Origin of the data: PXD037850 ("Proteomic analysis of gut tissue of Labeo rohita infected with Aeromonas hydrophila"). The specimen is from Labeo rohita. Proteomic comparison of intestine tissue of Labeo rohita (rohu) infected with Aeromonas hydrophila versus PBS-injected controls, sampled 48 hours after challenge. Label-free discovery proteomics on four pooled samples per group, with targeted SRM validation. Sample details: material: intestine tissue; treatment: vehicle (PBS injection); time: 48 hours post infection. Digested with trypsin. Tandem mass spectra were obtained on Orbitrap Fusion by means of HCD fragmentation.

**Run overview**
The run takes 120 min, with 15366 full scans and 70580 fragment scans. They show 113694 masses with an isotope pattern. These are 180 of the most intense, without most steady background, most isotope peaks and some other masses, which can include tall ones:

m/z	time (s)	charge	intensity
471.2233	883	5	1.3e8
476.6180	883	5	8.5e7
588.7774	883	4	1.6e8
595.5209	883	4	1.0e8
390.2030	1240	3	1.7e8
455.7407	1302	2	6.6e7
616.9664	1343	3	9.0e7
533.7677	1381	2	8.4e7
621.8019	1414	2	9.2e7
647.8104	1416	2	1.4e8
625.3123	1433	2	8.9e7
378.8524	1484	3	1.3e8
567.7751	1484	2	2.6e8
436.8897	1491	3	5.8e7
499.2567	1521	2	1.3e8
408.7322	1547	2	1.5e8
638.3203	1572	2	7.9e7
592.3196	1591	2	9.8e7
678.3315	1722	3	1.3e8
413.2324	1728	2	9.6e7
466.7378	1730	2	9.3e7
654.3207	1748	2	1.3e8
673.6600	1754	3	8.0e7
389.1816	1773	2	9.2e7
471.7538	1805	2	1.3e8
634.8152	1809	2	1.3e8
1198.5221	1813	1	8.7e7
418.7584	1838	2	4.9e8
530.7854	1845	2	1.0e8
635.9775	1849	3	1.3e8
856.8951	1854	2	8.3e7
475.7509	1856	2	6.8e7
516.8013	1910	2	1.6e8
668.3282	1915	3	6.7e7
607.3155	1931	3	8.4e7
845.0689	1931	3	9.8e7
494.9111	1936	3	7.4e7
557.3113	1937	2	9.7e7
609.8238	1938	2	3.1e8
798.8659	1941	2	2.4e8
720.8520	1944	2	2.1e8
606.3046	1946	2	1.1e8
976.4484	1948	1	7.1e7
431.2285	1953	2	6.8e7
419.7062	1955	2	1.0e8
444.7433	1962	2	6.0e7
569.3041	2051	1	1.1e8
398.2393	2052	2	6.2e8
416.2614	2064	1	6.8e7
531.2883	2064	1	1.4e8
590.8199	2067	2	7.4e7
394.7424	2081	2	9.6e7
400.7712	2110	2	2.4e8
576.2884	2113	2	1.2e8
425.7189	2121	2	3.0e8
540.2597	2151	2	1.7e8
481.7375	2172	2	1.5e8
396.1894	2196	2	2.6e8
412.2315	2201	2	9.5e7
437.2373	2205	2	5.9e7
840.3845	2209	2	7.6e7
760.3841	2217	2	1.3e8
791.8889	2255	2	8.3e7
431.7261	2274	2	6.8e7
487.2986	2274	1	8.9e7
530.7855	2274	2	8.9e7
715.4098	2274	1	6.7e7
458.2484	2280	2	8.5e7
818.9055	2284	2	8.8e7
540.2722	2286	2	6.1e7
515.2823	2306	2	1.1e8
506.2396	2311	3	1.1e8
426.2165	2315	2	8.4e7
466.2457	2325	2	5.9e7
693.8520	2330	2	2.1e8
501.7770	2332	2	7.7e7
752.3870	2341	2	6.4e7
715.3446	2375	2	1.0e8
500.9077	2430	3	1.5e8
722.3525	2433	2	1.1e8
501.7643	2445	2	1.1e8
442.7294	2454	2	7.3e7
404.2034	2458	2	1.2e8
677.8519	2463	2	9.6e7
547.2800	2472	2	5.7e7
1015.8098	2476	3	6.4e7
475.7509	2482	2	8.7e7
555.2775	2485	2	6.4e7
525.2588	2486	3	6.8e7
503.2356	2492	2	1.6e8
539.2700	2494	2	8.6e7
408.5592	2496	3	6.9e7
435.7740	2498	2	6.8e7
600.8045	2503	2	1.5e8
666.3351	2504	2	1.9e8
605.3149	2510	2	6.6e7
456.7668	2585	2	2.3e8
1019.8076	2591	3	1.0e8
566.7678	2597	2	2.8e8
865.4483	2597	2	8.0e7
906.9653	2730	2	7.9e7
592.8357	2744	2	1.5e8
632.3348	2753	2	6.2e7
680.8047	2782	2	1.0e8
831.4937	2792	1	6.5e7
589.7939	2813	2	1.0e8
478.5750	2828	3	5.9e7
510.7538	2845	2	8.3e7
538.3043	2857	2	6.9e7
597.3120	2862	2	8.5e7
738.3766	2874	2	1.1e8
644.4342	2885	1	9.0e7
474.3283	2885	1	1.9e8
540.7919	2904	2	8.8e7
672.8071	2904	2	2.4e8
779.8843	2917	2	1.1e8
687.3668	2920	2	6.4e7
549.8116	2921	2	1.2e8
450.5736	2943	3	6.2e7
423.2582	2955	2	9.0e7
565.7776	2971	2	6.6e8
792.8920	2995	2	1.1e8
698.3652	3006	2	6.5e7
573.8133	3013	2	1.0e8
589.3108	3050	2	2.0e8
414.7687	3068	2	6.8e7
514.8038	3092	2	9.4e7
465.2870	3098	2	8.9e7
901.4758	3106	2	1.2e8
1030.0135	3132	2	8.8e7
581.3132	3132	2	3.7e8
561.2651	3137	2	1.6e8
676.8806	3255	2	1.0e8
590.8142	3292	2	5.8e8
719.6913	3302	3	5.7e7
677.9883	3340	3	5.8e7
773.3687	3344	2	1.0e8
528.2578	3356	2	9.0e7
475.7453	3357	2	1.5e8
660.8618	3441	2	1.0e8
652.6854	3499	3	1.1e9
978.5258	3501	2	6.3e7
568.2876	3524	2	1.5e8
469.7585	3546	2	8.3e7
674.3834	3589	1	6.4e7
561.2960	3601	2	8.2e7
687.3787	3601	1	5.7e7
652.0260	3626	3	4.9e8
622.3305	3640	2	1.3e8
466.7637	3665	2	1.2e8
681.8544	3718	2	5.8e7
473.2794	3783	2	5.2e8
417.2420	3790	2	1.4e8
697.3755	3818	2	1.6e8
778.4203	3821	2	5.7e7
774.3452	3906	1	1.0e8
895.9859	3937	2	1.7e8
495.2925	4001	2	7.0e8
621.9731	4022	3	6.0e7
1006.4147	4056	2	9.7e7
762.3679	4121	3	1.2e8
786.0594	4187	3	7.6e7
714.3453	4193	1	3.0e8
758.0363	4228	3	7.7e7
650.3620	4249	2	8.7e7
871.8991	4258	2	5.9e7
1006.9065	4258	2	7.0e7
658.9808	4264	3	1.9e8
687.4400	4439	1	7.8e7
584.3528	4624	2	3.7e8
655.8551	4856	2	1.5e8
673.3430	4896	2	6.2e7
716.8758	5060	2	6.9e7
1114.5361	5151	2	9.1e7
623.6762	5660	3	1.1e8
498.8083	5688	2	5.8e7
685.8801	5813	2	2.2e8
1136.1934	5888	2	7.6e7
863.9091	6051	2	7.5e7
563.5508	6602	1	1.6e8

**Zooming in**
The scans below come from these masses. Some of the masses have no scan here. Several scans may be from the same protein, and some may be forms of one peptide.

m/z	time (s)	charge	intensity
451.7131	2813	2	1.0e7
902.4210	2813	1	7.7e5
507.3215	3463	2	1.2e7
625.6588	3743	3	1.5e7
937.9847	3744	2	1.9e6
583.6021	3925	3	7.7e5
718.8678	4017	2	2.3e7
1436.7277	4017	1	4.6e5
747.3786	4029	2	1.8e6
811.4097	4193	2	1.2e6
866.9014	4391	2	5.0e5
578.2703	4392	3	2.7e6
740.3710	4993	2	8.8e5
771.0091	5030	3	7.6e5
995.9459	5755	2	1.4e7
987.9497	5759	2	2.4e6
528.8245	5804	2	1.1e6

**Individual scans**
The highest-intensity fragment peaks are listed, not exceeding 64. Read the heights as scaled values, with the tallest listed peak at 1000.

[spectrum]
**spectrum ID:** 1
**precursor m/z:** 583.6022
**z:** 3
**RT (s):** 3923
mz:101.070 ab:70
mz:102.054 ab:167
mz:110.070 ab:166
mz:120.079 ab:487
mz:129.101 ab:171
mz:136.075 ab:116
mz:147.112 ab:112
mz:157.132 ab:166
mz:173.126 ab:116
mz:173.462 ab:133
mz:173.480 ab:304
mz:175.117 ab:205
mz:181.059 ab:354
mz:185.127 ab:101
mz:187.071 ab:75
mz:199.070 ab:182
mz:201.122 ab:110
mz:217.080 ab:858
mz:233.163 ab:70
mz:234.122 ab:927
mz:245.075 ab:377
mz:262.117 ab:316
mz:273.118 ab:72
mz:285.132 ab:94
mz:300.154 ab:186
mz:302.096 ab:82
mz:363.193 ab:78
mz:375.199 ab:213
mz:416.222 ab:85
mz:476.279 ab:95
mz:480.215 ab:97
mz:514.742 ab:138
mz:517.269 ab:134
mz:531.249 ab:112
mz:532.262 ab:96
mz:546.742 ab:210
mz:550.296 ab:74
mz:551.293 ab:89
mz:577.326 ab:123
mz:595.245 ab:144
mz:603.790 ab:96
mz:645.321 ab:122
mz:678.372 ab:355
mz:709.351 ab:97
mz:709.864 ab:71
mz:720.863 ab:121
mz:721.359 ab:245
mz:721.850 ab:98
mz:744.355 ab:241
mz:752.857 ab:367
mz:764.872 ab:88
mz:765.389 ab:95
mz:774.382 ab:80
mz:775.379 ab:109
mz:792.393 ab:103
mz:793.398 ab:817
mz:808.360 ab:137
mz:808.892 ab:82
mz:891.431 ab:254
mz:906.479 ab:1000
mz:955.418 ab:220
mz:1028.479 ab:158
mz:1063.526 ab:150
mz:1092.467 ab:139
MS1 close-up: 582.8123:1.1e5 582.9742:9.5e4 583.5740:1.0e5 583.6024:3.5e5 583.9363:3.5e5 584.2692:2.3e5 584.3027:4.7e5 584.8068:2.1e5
Annotated peaks: imm. E (102.054) | imm. H (110.070) | imm. F (120.079) | y1 (175.117) | a2 (217.080) | b2 (245.075) | GEL internal (300.154) | b3 (302.096) | y4-CH4SO (416.222) | y4 (480.215) | y9-CH4SO++ (514.742) | y5-CH4SO (531.249) | y9++ (546.742) | y5 (595.245) | y13-CH4SO++ (720.863) | y13-NH3++ (744.355) | y13++ (752.857) | y7 (808.360) | y8 (955.418) | y9-CH4SO (1028.479) | y9 (1092.467)
Plausible peptides:
#1 DEGELIHFNVDSAM[Oxidation]R, 0.99

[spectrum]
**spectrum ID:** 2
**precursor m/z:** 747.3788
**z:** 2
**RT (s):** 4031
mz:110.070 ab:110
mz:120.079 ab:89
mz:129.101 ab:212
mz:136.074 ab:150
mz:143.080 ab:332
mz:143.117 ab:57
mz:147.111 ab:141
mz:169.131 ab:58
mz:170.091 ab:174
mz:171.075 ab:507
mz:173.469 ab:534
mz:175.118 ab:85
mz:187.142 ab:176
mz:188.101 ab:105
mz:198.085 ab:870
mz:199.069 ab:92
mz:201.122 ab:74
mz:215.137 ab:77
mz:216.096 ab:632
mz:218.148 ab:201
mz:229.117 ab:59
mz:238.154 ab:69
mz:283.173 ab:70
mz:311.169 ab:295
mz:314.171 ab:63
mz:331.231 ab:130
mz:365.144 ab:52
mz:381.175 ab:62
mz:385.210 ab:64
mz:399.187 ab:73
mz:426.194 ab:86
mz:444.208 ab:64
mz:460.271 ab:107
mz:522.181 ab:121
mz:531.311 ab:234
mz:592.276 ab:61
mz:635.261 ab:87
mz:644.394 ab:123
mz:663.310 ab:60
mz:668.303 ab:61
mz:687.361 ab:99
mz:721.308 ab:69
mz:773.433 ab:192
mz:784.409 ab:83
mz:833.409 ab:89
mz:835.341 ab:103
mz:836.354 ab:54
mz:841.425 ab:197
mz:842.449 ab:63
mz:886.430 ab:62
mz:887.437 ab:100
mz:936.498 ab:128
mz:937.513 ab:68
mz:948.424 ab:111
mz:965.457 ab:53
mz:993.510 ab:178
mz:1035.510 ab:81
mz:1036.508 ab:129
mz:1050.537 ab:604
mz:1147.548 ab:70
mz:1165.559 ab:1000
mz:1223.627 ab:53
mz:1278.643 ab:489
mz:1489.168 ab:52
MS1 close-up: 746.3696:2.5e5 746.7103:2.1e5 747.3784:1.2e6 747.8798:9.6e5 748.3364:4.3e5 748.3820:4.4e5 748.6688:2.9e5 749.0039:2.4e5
Annotated peaks: y1-H2O (129.101) | imm. Y (136.074) | y1 (147.111) | TI-CO internal (187.142) | a2 (188.101) | b2-H2O (198.085) | y2-NH3 (201.122) | TI internal (215.137) | b2 (216.096) | y2 (218.148) | ID internal (229.117) | b3-H2O (311.169) | y3 (331.231) | b4-H2O (426.194) | b4 (444.208) | y4 (460.271) | y5 (531.311) | y6 (644.394) | b7 (721.308) | y7 (773.433) | y8 (936.498) | y9 (993.510) | y10 (1050.537) | y11-H2O (1147.548) | y11 (1165.559) | y12 (1278.643)
Plausible peptides:
#1 [Carbamidomethyl]-GTIDGGYEIAEIAK, 0.65
#2 something unlisted, 0.35

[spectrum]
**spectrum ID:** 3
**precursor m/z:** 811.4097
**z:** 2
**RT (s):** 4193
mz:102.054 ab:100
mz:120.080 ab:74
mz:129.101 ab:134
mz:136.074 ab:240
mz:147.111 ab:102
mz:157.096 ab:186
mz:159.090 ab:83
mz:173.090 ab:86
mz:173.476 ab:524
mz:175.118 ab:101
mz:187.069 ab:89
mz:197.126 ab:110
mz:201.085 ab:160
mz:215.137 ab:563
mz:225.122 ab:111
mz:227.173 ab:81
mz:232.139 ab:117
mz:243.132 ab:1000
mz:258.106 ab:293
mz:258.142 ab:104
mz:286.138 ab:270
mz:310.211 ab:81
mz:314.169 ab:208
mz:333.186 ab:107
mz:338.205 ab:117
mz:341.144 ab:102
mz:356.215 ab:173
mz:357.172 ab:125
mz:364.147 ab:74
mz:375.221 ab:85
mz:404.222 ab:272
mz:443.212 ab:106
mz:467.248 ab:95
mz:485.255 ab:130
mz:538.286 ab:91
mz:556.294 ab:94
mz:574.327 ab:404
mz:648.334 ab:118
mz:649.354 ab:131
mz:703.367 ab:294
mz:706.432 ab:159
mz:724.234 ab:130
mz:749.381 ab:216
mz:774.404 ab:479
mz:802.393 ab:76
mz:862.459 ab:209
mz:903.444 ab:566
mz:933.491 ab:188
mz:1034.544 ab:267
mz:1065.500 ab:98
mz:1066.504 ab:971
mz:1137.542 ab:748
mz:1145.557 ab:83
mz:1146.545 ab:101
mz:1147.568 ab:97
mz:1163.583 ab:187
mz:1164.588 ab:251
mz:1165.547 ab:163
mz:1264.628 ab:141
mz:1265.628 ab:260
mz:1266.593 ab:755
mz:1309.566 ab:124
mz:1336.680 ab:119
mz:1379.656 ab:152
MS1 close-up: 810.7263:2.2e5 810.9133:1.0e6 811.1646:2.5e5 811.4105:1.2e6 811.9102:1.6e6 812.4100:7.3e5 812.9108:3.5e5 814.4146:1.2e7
Annotated peaks: a1 (102.054) | imm. Y (136.074) | AT internal (173.090) | y1 (175.118) | EG internal (187.069) | EA internal (201.085) | a2 (215.137) | b2-H2O (225.122) | LI internal (227.173) | y2 (232.139) | b2 (243.132) | AEG internal (258.106) | IEA internal (314.169) | y3 (333.186) | b3-H2O (338.205) | b3 (356.215) | EAY internal (364.147) | y4 (404.222) | b4-H2O (467.248) | b4 (485.255) | b5-H2O (538.286) | b5 (556.294) | y6 (574.327) | y7 (703.367) | y8 (774.404) | parent-H2O++ (802.393) | y9 (903.444) | y10 (1066.504) | y11 (1137.542) | y12 (1266.593) | y13 (1379.656)
Plausible peptides:
#1 ELIEAYEAEGIATGR, 0.99

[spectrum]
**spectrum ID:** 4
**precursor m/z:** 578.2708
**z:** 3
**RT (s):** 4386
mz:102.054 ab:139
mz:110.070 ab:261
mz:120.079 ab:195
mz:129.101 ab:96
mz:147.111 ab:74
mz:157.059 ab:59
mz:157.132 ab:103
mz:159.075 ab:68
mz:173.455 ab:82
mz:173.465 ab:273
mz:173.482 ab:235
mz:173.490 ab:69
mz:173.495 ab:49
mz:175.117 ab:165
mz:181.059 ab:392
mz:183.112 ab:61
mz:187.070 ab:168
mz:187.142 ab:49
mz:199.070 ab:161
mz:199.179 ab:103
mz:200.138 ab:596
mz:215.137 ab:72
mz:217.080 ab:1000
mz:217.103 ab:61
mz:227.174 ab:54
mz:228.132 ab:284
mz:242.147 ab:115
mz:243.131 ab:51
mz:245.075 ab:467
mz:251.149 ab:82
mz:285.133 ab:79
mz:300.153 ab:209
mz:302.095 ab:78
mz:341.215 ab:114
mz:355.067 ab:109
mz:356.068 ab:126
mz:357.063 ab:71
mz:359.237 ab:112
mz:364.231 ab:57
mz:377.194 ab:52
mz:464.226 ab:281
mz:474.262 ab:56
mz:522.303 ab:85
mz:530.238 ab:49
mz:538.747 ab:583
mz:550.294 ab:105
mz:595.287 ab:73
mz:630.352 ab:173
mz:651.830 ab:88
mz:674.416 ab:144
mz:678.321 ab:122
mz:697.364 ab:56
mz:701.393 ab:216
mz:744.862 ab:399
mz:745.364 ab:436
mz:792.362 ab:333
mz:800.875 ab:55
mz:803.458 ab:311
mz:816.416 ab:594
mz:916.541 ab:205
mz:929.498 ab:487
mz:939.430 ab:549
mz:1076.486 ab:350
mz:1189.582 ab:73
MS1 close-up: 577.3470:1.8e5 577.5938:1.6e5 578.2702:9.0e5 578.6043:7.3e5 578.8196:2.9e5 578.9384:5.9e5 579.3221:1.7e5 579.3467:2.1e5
Relative to scan 1, this peptide measures about 15.99 Da lighter. The peaks in common include scan 1's b2, b3 and y1. Moved by the same mass, divided by the ion's charge: scan 1's y4 to 464.226, y7 to 792.362, y8 to 939.430, y9 to 1076.486, y9++ to 538.747.
Annotated peaks: imm. E (102.054) | imm. H (110.070) | imm. F (120.079) | SA internal (159.075) | y1 (175.117) | EG internal (187.070) | LI-CO internal (199.179) | EL-CO internal (215.137) | a2 (217.080) | LI internal (227.174) | EL internal (243.131) | b2 (245.075) | IH internal (251.149) | HF internal (285.133) | GEL internal (300.153) | b3 (302.095) | LIH internal (364.231) | y3 (377.194) | y4 (464.226) | y9-NH3++ (530.238) | y9++ (538.747) | y10++ (595.287) | y11++ (651.830) | y6 (678.321) | y13++ (744.862) | y13++ 13C (745.364) | y7 (792.362) | y14-NH3++ (800.875) | y8 (939.430) | y9 (1076.486)
Plausible peptides:
#1 DEGELIHFNVDSAMR, 0.99

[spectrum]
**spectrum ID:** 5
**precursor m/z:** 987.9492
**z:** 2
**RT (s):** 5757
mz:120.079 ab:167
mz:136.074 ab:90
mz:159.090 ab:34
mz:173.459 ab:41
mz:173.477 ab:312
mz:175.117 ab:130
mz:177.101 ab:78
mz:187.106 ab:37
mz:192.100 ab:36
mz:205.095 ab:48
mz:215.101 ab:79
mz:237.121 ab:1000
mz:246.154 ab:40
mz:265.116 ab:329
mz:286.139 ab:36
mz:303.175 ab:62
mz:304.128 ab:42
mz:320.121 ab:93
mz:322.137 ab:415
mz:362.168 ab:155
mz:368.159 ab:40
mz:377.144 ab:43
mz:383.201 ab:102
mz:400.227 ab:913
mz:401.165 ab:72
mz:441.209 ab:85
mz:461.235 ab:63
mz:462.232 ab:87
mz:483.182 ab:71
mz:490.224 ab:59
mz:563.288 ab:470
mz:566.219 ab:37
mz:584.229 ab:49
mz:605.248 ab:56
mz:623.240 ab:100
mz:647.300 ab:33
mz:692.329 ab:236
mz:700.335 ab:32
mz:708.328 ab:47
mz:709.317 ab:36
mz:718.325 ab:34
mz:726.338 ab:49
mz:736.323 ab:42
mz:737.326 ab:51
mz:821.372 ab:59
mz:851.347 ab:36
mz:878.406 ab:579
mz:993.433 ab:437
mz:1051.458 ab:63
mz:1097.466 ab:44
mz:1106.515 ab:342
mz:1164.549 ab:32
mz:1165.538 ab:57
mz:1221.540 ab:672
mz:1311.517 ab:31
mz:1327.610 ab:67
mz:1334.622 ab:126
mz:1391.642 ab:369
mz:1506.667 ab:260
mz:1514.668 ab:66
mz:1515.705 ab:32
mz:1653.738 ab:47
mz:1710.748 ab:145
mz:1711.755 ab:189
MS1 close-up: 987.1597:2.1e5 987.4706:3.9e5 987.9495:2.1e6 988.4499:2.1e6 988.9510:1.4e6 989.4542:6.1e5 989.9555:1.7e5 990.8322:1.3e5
Annotated peaks: imm. F (120.079) | imm. Y (136.074) | imm. W (159.090) | y1 (175.117) | GF-CO internal (177.101) | GF internal (205.095) | a2 (237.121) | y2 (246.154) | b2 (265.116) | DGL internal (286.139) | y3 (303.175) | b3-H2O (304.128) | GFD internal (320.121) | b3 (322.137) | YGF internal (368.159) | GFDG internal (377.144) | y4-NH3 (383.201) | y4 (400.227) | DGLD internal (401.165) | YGFD internal (483.182) | y5 (563.288) | b5-H2O (566.219) | b5 (584.229) | b6-H2O (623.240) | y6 (692.329) | b7-H2O (736.323) | b8-H2O (851.347) | y7 (878.406) | y8 (993.433) | b10 (1097.466) | y9 (1106.515) | y10 (1221.540) | y11 (1334.622) | y12 (1391.642) | y13 (1506.667) | y14 (1653.738) | y15 (1710.748) | y15 13C (1711.755)
Plausible peptides:
#1 TYGFDGLDLDWEYPGAR, 0.99
Another precursor seems to contribute: DVFVWYLTEGC[Carbamidomethyl]ESQIK (2+), giving b2 (215.101) | b3 (362.168) | b4 (461.235) | y7 (821.372) | y9 (1051.458) | y10 (1164.549) | y11 (1327.610)

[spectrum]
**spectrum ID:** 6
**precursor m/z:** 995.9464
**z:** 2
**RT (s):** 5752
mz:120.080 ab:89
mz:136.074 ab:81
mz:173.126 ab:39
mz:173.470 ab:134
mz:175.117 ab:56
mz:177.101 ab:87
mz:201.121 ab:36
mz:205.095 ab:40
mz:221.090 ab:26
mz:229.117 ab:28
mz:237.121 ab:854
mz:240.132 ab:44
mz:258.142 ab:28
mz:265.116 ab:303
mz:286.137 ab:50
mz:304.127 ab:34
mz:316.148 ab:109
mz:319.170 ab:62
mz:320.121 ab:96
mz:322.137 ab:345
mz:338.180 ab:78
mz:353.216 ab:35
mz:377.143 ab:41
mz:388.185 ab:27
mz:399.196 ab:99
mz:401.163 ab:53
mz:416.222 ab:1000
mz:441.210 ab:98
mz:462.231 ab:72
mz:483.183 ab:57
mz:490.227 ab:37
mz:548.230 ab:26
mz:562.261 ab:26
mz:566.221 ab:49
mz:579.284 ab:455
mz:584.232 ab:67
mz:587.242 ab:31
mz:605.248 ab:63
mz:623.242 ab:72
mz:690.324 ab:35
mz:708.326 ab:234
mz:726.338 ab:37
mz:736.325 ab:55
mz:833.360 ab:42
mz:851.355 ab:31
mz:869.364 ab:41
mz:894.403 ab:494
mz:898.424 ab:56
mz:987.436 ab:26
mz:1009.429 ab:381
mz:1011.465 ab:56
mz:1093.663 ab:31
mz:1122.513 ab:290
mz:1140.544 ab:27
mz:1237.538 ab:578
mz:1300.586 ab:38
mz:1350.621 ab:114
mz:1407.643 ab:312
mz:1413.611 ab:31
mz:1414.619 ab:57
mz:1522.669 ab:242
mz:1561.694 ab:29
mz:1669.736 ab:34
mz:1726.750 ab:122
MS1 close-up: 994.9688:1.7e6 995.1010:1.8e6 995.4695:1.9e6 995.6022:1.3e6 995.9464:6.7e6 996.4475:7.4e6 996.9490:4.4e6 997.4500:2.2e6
Annotated peaks: imm. F (120.080) | imm. Y (136.074) | y1 (175.117) | GF-CO internal (177.101) | LD-CO internal (201.121) | GF internal (205.095) | YG internal (221.090) | LD internal (229.117) | a2 (237.121) | b2 (265.116) | DGL internal (286.137) | b3-H2O (304.127) | y3 (319.170) | GFD internal (320.121) | b3 (322.137) | GFDG internal (377.143) | y4-NH3 (399.196) | DGLD internal (401.163) | y4 (416.222) | YGFD internal (483.183) | y5-NH3 (562.261) | b5-H2O (566.221) | y5 (579.284) | b5 (584.232) | b6-H2O (623.242) | y6 (708.326) | b7-H2O (736.325) | b8-H2O (851.355) | b8 (869.364) | y7 (894.403) | y8 (1009.429) | y9 (1122.513) | y10 (1237.538) | y11 (1350.621) | y12 (1407.643) | y13 (1522.669) | y14 (1669.736) | y15 (1726.750)
Plausible peptides:
#1 TYGFDGLDLDWEYPGSR, 0.99

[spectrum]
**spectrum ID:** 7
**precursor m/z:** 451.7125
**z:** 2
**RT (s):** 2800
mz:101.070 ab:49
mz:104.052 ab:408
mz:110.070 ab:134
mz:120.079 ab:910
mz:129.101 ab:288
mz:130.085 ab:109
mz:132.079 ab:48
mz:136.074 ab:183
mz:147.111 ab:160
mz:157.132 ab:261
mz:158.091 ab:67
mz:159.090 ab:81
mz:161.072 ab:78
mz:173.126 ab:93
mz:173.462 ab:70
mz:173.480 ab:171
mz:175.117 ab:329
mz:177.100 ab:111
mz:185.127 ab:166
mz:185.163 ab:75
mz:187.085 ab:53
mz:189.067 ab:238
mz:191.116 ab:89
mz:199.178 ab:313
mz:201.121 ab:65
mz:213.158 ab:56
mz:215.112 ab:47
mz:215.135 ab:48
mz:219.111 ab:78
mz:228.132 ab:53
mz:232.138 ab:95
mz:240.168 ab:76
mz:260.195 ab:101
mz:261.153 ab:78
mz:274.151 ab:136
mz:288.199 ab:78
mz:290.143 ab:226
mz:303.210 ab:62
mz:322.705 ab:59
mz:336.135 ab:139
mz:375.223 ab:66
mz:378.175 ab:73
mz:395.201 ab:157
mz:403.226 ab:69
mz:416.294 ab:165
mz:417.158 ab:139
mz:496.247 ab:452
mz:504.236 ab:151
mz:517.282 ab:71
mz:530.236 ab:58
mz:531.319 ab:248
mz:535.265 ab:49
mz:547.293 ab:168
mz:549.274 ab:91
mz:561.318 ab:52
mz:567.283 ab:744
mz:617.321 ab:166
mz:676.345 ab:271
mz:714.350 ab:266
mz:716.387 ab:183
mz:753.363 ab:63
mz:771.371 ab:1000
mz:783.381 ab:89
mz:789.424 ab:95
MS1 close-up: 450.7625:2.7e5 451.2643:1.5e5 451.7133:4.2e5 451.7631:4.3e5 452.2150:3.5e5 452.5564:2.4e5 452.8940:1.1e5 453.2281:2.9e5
Annotated peaks: imm. M (104.052) | imm. F (120.079) | imm. Y (136.074) | y1-NH3 (158.091) | a2 (161.072) | y1 (175.117) | b2 (189.067) | FA-CO internal (191.116) | y2-NH3 (215.112) | FA internal (219.111) | y2 (232.138) | b3 (336.135) | y3-NH3 (378.175) | y3 (395.201) | y4 (496.247) | y5-H2O (549.274) | y5 (567.283) | y6 (714.350) | y7-H2O (753.363) | y7 (771.371)
Plausible peptides:
#1 MGFATYGR, 0.99

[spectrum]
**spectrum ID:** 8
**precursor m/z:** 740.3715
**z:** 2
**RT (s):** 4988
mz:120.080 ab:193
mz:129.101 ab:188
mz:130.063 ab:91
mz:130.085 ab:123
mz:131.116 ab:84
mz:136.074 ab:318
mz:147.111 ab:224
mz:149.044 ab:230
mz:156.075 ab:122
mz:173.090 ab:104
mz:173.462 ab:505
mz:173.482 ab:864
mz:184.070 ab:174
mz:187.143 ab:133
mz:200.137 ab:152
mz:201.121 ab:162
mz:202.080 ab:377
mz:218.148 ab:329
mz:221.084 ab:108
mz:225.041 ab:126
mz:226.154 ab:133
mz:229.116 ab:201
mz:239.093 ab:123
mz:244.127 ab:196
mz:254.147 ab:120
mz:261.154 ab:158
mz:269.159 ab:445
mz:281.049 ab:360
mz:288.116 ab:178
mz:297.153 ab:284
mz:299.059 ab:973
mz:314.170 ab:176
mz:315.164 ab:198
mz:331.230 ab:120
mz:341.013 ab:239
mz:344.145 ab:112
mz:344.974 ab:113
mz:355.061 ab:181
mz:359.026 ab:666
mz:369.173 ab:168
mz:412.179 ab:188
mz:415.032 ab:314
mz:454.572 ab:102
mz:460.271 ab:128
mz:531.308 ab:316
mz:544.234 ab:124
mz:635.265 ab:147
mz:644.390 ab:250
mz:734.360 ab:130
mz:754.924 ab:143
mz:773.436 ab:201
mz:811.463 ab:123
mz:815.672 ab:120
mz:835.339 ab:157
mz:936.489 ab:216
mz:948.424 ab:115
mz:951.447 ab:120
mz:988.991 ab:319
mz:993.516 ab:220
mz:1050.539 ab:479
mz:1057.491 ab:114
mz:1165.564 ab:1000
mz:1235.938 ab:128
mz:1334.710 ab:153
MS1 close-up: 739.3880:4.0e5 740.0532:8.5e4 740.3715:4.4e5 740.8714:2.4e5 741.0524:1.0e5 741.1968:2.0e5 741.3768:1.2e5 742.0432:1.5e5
Annotated peaks: y1-H2O (129.101) | y1-NH3 (130.085) | imm. Y (136.074) | y1 (147.111) | b2-H2O (184.070) | y2-H2O (200.137) | y2-NH3 (201.121) | b2 (202.080) | y2 (218.148) | b3-H2O (297.153) | EIA internal (314.170) | b3 (315.164) | y3 (331.230) | b4-H2O (412.179) | y4 (460.271) | y5 (531.308) | b6 (544.234) | y6 (644.390) | y7 (773.436) | y8 (936.489) | y9 (993.516) | y10 (1050.539) | y11 (1165.564)
Plausible peptides:
#1 [Carbamyl]-GTIDGGYEIAEIAK, 0.85
#2 something unlisted, 0.15

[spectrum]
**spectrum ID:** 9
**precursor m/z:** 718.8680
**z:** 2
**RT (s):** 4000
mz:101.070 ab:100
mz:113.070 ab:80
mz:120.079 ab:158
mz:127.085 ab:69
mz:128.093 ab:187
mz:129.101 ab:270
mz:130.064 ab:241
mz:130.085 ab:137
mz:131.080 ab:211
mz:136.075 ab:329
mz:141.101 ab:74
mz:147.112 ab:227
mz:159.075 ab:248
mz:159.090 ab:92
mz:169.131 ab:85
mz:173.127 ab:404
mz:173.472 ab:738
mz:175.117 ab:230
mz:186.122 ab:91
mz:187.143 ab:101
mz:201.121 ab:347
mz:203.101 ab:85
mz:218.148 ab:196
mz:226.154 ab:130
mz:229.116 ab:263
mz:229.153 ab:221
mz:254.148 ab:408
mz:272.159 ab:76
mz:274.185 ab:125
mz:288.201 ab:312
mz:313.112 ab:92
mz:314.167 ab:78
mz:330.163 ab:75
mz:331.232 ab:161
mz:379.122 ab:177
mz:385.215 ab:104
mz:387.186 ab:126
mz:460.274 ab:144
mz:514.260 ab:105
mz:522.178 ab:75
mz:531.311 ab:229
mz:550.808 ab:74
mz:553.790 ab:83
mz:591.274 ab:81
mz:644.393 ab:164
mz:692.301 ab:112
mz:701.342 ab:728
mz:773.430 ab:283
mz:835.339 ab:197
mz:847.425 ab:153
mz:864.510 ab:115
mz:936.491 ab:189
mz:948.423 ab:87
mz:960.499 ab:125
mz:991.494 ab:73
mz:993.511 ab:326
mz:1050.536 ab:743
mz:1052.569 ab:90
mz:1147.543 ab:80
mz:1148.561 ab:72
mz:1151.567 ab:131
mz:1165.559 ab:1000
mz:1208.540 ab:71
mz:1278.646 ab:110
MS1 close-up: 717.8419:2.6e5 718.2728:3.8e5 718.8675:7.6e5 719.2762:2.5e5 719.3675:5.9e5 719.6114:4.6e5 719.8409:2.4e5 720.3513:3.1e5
Relative to scan 8, this peptide measures about 43.01 Da lighter. Recurring here: that scan's y4, y5, y6, y7, y8, y9, y10 and y11. Moved by the same mass: scan 8's b2 to 159.075, b3 to 272.159.
Annotated peaks: y1-H2O (129.101) | y1-NH3 (130.085) | a2 (131.080) | imm. Y (136.075) | y1 (147.112) | b2 (159.075) | y2-NH3 (201.121) | y2 (218.148) | ID internal (229.116) | b3-H2O (254.148) | b3 (272.159) | EIA internal (314.167) | TID internal (330.163) | y3 (331.232) | b4 (387.186) | y4 (460.274) | y5 (531.311) | y6 (644.393) | y7 (773.430) | y8 (936.491) | y9 (993.511) | y10 (1050.536) | y11-H2O (1147.543) | y11-NH3 (1148.561) | y11 (1165.559) | y12 (1278.646)
Plausible peptides:
#1 GTIDGGYEIAEIAK, 0.99

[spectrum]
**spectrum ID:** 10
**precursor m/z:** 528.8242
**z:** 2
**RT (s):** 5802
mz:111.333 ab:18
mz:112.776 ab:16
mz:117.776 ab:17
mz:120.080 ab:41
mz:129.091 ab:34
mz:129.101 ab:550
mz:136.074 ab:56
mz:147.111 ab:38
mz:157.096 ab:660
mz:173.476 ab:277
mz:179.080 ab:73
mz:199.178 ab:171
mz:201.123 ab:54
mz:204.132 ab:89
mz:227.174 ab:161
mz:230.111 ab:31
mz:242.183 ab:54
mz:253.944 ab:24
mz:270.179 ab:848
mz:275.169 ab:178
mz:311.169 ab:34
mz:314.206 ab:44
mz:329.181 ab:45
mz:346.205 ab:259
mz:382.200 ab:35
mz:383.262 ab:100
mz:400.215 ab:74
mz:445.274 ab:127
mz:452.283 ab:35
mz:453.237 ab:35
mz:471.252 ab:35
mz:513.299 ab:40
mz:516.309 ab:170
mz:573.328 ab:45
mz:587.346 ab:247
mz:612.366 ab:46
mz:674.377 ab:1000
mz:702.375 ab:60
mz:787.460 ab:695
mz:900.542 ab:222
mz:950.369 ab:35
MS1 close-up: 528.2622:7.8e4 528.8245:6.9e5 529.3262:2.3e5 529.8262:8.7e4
Annotated peaks: a1 (129.101) | y1 (147.111) | b1 (157.096) | LL-CO internal (199.178) | LS internal (201.123) | y2 (204.132) | LL internal (227.174) | SAA internal (230.111) | a2 (242.183) | b2 (270.179) | y3 (275.169) | LLS internal (314.206) | y4-NH3 (329.181) | y4 (346.205) | b3 (383.262) | y5 (445.274) | b4-H2O (452.283) | y6 (516.309) | y7 (587.346) | b6 (612.366) | y8 (674.377) | y9 (787.460) | y10 (900.542)
Plausible peptides:
#1 [Carbamyl]-LLLSAAVAAGK, 0.90

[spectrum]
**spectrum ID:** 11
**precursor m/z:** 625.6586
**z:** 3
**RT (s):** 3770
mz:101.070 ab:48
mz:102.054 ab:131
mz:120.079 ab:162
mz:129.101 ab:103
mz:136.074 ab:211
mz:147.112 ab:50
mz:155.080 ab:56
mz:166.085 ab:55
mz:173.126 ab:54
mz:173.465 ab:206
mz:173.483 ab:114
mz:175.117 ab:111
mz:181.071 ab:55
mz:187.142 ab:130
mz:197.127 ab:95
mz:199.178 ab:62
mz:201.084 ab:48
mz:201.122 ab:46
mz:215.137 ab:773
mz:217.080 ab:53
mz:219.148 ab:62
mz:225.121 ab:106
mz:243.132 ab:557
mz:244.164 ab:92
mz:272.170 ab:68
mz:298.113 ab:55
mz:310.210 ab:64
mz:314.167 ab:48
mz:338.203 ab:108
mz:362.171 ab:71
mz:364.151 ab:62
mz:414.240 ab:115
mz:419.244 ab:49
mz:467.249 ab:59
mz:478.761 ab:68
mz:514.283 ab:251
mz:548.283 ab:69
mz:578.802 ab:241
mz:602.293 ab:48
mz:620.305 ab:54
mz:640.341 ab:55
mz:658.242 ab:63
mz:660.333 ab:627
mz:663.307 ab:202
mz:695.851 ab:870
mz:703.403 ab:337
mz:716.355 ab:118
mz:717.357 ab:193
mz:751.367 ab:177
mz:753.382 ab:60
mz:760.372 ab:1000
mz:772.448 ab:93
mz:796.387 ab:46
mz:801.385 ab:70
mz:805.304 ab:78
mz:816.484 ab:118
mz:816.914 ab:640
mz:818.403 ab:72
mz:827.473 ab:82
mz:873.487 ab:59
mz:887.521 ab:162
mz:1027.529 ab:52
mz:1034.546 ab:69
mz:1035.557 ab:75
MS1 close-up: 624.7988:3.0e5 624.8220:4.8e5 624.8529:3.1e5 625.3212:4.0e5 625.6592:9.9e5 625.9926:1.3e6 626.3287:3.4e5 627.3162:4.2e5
Compared with scan 3, this peptide measures about 253.15 Da heavier. Shared peaks include scan 3's b2 and y1. Moved by the same mass: scan 3's y6 to 827.473 (y8 here).
Annotated peaks: a1 (102.054) | imm. Y (136.074) | y1 (175.117) | EA internal (201.084) | a2 (215.137) | b2-H2O (225.121) | b2 (243.132) | y2 (272.170) | IEA internal (314.167) | b3-H2O (338.203) | y8++ (414.240) | b4-H2O (467.249) | y9++ (478.761) | y10++ (514.283) | y11++ (578.802) | y6-NH3 (640.341) | y12++ (660.333) | y13++ (695.851) | y14-H2O++ (751.367) | y14++ (760.372) | y15++ (816.914) | y8 (827.473)
Plausible peptides:
#1 ELIEAYEAEGIATGRPR, 0.99

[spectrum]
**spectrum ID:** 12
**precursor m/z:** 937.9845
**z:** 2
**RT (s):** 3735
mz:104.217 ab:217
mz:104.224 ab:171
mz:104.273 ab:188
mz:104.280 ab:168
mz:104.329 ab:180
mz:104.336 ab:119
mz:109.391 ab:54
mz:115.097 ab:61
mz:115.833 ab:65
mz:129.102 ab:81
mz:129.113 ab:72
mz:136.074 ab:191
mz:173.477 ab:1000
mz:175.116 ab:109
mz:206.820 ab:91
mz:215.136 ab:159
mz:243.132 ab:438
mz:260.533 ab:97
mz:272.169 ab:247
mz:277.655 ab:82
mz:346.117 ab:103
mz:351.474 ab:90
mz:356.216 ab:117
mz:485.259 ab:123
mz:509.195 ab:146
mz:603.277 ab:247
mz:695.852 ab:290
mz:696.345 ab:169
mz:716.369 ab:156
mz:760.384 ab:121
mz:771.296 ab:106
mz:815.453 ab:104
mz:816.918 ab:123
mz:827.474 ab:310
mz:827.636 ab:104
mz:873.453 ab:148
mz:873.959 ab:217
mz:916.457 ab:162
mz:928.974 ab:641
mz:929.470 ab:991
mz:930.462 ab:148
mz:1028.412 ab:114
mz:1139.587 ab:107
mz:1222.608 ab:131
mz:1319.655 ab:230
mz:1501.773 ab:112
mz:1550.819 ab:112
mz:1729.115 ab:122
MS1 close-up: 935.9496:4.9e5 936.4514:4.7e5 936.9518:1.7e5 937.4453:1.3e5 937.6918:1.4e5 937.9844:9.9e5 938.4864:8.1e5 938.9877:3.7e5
The same neutral mass as scan 11, at another charge. Shared peaks include scan 11's b2, y1, y2, y8, y13++, y14++ and y15++.
Annotated peaks: imm. R (129.113) | imm. Y (136.074) | y1 (175.116) | a2 (215.136) | b2 (243.132) | y2 (272.169) | b3 (356.216) | b4 (485.259) | y13++ (695.852) | y14++ (760.384) | y15++ (816.918) | y8 (827.474) | y16++ (873.453) | y16++ 13C (873.959) | parent-H2O++ (928.974) | parent-NH3++ (929.470) | y11-NH3 (1139.587) | y12 (1319.655)
Plausible peptides:
#1 ELIEAYEAEGIATGRPR, 0.99

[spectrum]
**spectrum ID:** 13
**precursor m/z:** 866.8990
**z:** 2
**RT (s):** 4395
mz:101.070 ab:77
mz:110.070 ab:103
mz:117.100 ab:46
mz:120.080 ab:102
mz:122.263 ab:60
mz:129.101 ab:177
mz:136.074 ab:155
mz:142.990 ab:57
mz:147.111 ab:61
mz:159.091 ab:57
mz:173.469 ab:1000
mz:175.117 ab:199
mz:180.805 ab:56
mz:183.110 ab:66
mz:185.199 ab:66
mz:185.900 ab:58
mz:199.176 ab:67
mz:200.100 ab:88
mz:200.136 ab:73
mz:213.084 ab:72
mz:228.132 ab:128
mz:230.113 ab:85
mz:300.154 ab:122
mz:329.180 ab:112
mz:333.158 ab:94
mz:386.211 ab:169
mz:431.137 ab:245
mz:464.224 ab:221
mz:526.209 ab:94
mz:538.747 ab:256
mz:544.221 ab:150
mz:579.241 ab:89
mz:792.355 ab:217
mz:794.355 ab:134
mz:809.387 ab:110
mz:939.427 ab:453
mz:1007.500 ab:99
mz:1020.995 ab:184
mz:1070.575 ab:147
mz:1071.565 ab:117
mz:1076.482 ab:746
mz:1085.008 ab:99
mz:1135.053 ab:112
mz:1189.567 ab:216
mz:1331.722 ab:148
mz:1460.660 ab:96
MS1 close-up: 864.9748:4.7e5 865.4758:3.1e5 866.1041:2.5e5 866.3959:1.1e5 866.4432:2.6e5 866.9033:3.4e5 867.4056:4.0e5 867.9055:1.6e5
Same neutral mass as scan 4, in a different charge state and at about the same time. The peaks in common include that scan's y1, y4, y7, y8, y9 and y9++.
Annotated peaks: imm. H (110.070) | imm. F (120.080) | y1 (175.117) | GEL internal (300.154) | b4 (431.137) | y4 (464.224) | b5-H2O (526.209) | y9++ (538.747) | b5 (544.221) | y7 (792.355) | b7 (794.355) | y14++ (809.387) | y8 (939.427) | y9 (1076.482) | y10 (1189.567)
Plausible peptides:
#1 DEGELIHFNVDSAMR, 0.99

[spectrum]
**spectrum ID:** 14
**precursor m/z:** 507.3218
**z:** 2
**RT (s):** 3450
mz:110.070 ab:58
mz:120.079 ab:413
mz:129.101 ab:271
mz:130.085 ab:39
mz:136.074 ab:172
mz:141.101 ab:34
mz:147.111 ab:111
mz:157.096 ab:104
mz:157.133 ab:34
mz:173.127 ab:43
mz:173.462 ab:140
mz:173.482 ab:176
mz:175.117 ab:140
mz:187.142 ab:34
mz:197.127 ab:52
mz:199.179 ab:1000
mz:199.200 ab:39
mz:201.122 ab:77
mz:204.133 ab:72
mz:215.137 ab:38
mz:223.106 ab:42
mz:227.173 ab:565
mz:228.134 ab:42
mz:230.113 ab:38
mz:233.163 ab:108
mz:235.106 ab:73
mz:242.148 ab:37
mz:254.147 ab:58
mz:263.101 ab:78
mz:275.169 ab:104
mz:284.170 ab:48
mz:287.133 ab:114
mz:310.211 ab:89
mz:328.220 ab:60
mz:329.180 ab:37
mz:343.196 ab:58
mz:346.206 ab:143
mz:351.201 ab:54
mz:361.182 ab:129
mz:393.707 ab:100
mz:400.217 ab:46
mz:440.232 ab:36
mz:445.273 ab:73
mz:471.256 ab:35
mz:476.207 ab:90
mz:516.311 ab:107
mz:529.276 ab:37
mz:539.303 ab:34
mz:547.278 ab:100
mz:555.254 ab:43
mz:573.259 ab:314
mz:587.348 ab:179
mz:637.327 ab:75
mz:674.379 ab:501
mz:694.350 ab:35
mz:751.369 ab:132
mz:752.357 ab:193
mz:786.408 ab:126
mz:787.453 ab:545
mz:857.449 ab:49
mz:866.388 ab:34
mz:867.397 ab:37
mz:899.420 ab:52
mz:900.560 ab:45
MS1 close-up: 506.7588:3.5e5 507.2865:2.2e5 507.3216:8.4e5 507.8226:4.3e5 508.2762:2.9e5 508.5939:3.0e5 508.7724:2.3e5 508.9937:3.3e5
Against scan 10, the neutral mass is about 43.00 Da lighter. Recurring here: scan 10's y2, y3, y4, y5, y6, y7, y8 and y9. Shifted by that mass: that scan's b2 to 227.173.
Annotated peaks: y1-H2O (129.101) | y1-NH3 (130.085) | y1 (147.111) | LS-CO internal (173.127) | a2 (199.179) | LS internal (201.122) | y2 (204.133) | b2 (227.173) | SAA internal (230.113) | AAV internal (242.148) | y3 (275.169) | y4-NH3 (329.180) | LSAA internal (343.196) | y4 (346.206) | y5 (445.273) | y6 (516.311) | y7 (587.348) | y8 (674.379) | y9 (787.453)
Plausible peptides:
#1 LLLSAAVAAGK, 0.99

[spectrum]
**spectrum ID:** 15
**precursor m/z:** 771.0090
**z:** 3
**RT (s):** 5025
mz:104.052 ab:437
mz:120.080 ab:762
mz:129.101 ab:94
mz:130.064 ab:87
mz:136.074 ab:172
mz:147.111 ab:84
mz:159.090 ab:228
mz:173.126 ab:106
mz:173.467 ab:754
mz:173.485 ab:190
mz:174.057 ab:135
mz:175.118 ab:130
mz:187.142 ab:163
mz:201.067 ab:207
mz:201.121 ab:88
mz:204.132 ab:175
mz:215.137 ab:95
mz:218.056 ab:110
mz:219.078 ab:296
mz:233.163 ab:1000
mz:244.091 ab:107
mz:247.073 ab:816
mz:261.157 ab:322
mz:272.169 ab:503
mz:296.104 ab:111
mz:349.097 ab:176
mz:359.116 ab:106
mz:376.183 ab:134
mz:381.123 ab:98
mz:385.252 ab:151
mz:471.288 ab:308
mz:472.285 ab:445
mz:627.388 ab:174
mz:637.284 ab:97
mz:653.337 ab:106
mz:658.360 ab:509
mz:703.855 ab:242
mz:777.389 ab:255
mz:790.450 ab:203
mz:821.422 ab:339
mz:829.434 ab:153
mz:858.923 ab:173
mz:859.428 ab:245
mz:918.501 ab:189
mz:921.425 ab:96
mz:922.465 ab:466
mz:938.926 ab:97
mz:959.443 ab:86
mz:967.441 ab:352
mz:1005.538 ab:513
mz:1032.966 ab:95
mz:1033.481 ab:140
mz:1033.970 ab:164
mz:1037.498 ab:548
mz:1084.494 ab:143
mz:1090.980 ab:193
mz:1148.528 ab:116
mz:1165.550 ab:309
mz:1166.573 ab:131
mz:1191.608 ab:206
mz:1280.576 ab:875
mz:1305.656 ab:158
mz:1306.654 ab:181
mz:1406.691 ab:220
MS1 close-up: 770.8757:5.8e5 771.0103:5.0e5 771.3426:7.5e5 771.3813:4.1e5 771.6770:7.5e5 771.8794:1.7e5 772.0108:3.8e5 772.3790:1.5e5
Annotated peaks: imm. M (104.052) | imm. F (120.080) | y1-H2O (129.101) | imm. Y (136.074) | y1 (147.111) | imm. W (159.090) | y2 (204.132) | a2 (219.078) | b2 (247.073) | MGC[Carbamidomethyl] internal (349.097) | y5 (471.288) | y6 (627.388) | y11++ (653.337) | y12++ (703.855) | y13++ (777.389) | y7 (790.450) | y14++ (858.923) | y14++ 13C (859.428) | y8 (918.501) | y15++ (938.926) | y16++ (967.441) | y9 (1005.538) | y17++ (1032.966) | y10 (1191.608) | y11 (1305.656) | y11 13C (1306.654) | y12 (1406.691)
Plausible peptides:
#1 MDMGC[Carbamidomethyl]YFTNWSQYRPGIGK, 0.99

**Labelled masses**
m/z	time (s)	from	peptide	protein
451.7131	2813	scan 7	MGFATYGR	chitinase (A0ABQ8L980)
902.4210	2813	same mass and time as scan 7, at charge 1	MGFATYGR	chitinase (A0ABQ8L980)
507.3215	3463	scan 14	LLLSAAVAAGK	chitinase (A0ABQ8L980)
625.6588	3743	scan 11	ELIEAYEAEGIATGRPR	chitinase (A0ABQ8L980)
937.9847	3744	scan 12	ELIEAYEAEGIATGRPR	chitinase (A0ABQ8L980)
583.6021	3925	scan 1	DEGELIHFNVDSAM[Oxidation]R	chitinase (A0ABQ8L980)
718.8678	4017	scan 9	GTIDGGYEIAEIAK	chitinase (A0ABQ8L980)
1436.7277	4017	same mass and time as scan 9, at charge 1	GTIDGGYEIAEIAK	chitinase (A0ABQ8L980)
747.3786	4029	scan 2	[Carbamidomethyl]-GTIDGGYEIAEIAK (uncertain)	chitinase (A0ABQ8L980), if the peptide is right
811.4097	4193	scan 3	ELIEAYEAEGIATGR	chitinase (A0ABQ8L980)
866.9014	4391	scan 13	DEGELIHFNVDSAMR	chitinase (A0ABQ8L980)
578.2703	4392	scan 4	DEGELIHFNVDSAMR	chitinase (A0ABQ8L980)
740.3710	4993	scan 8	[Carbamyl]-GTIDGGYEIAEIAK	chitinase (A0ABQ8L980)
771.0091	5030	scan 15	MDMGC[Carbamidomethyl]YFTNWSQYRPGIGK	chitinase (A0ABQ8L980)
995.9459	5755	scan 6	TYGFDGLDLDWEYPGSR	chitinase (A0ABQ8L980)
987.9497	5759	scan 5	TYGFDGLDLDWEYPGAR	a variant or close relative of chitinase (A0ABQ8L980)
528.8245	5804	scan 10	[Carbamyl]-LLLSAAVAAGK	chitinase (A0ABQ8L980)

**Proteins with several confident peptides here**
- Scans 1, 3, 4, 5, 6, 7, 8, 9, 10, 11, 12, 13, 14 and 15: 9 peptides of chitinase (H4Q32_025106, A0ABQ8L980) or of its close relatives. Scan 2 may belong here too.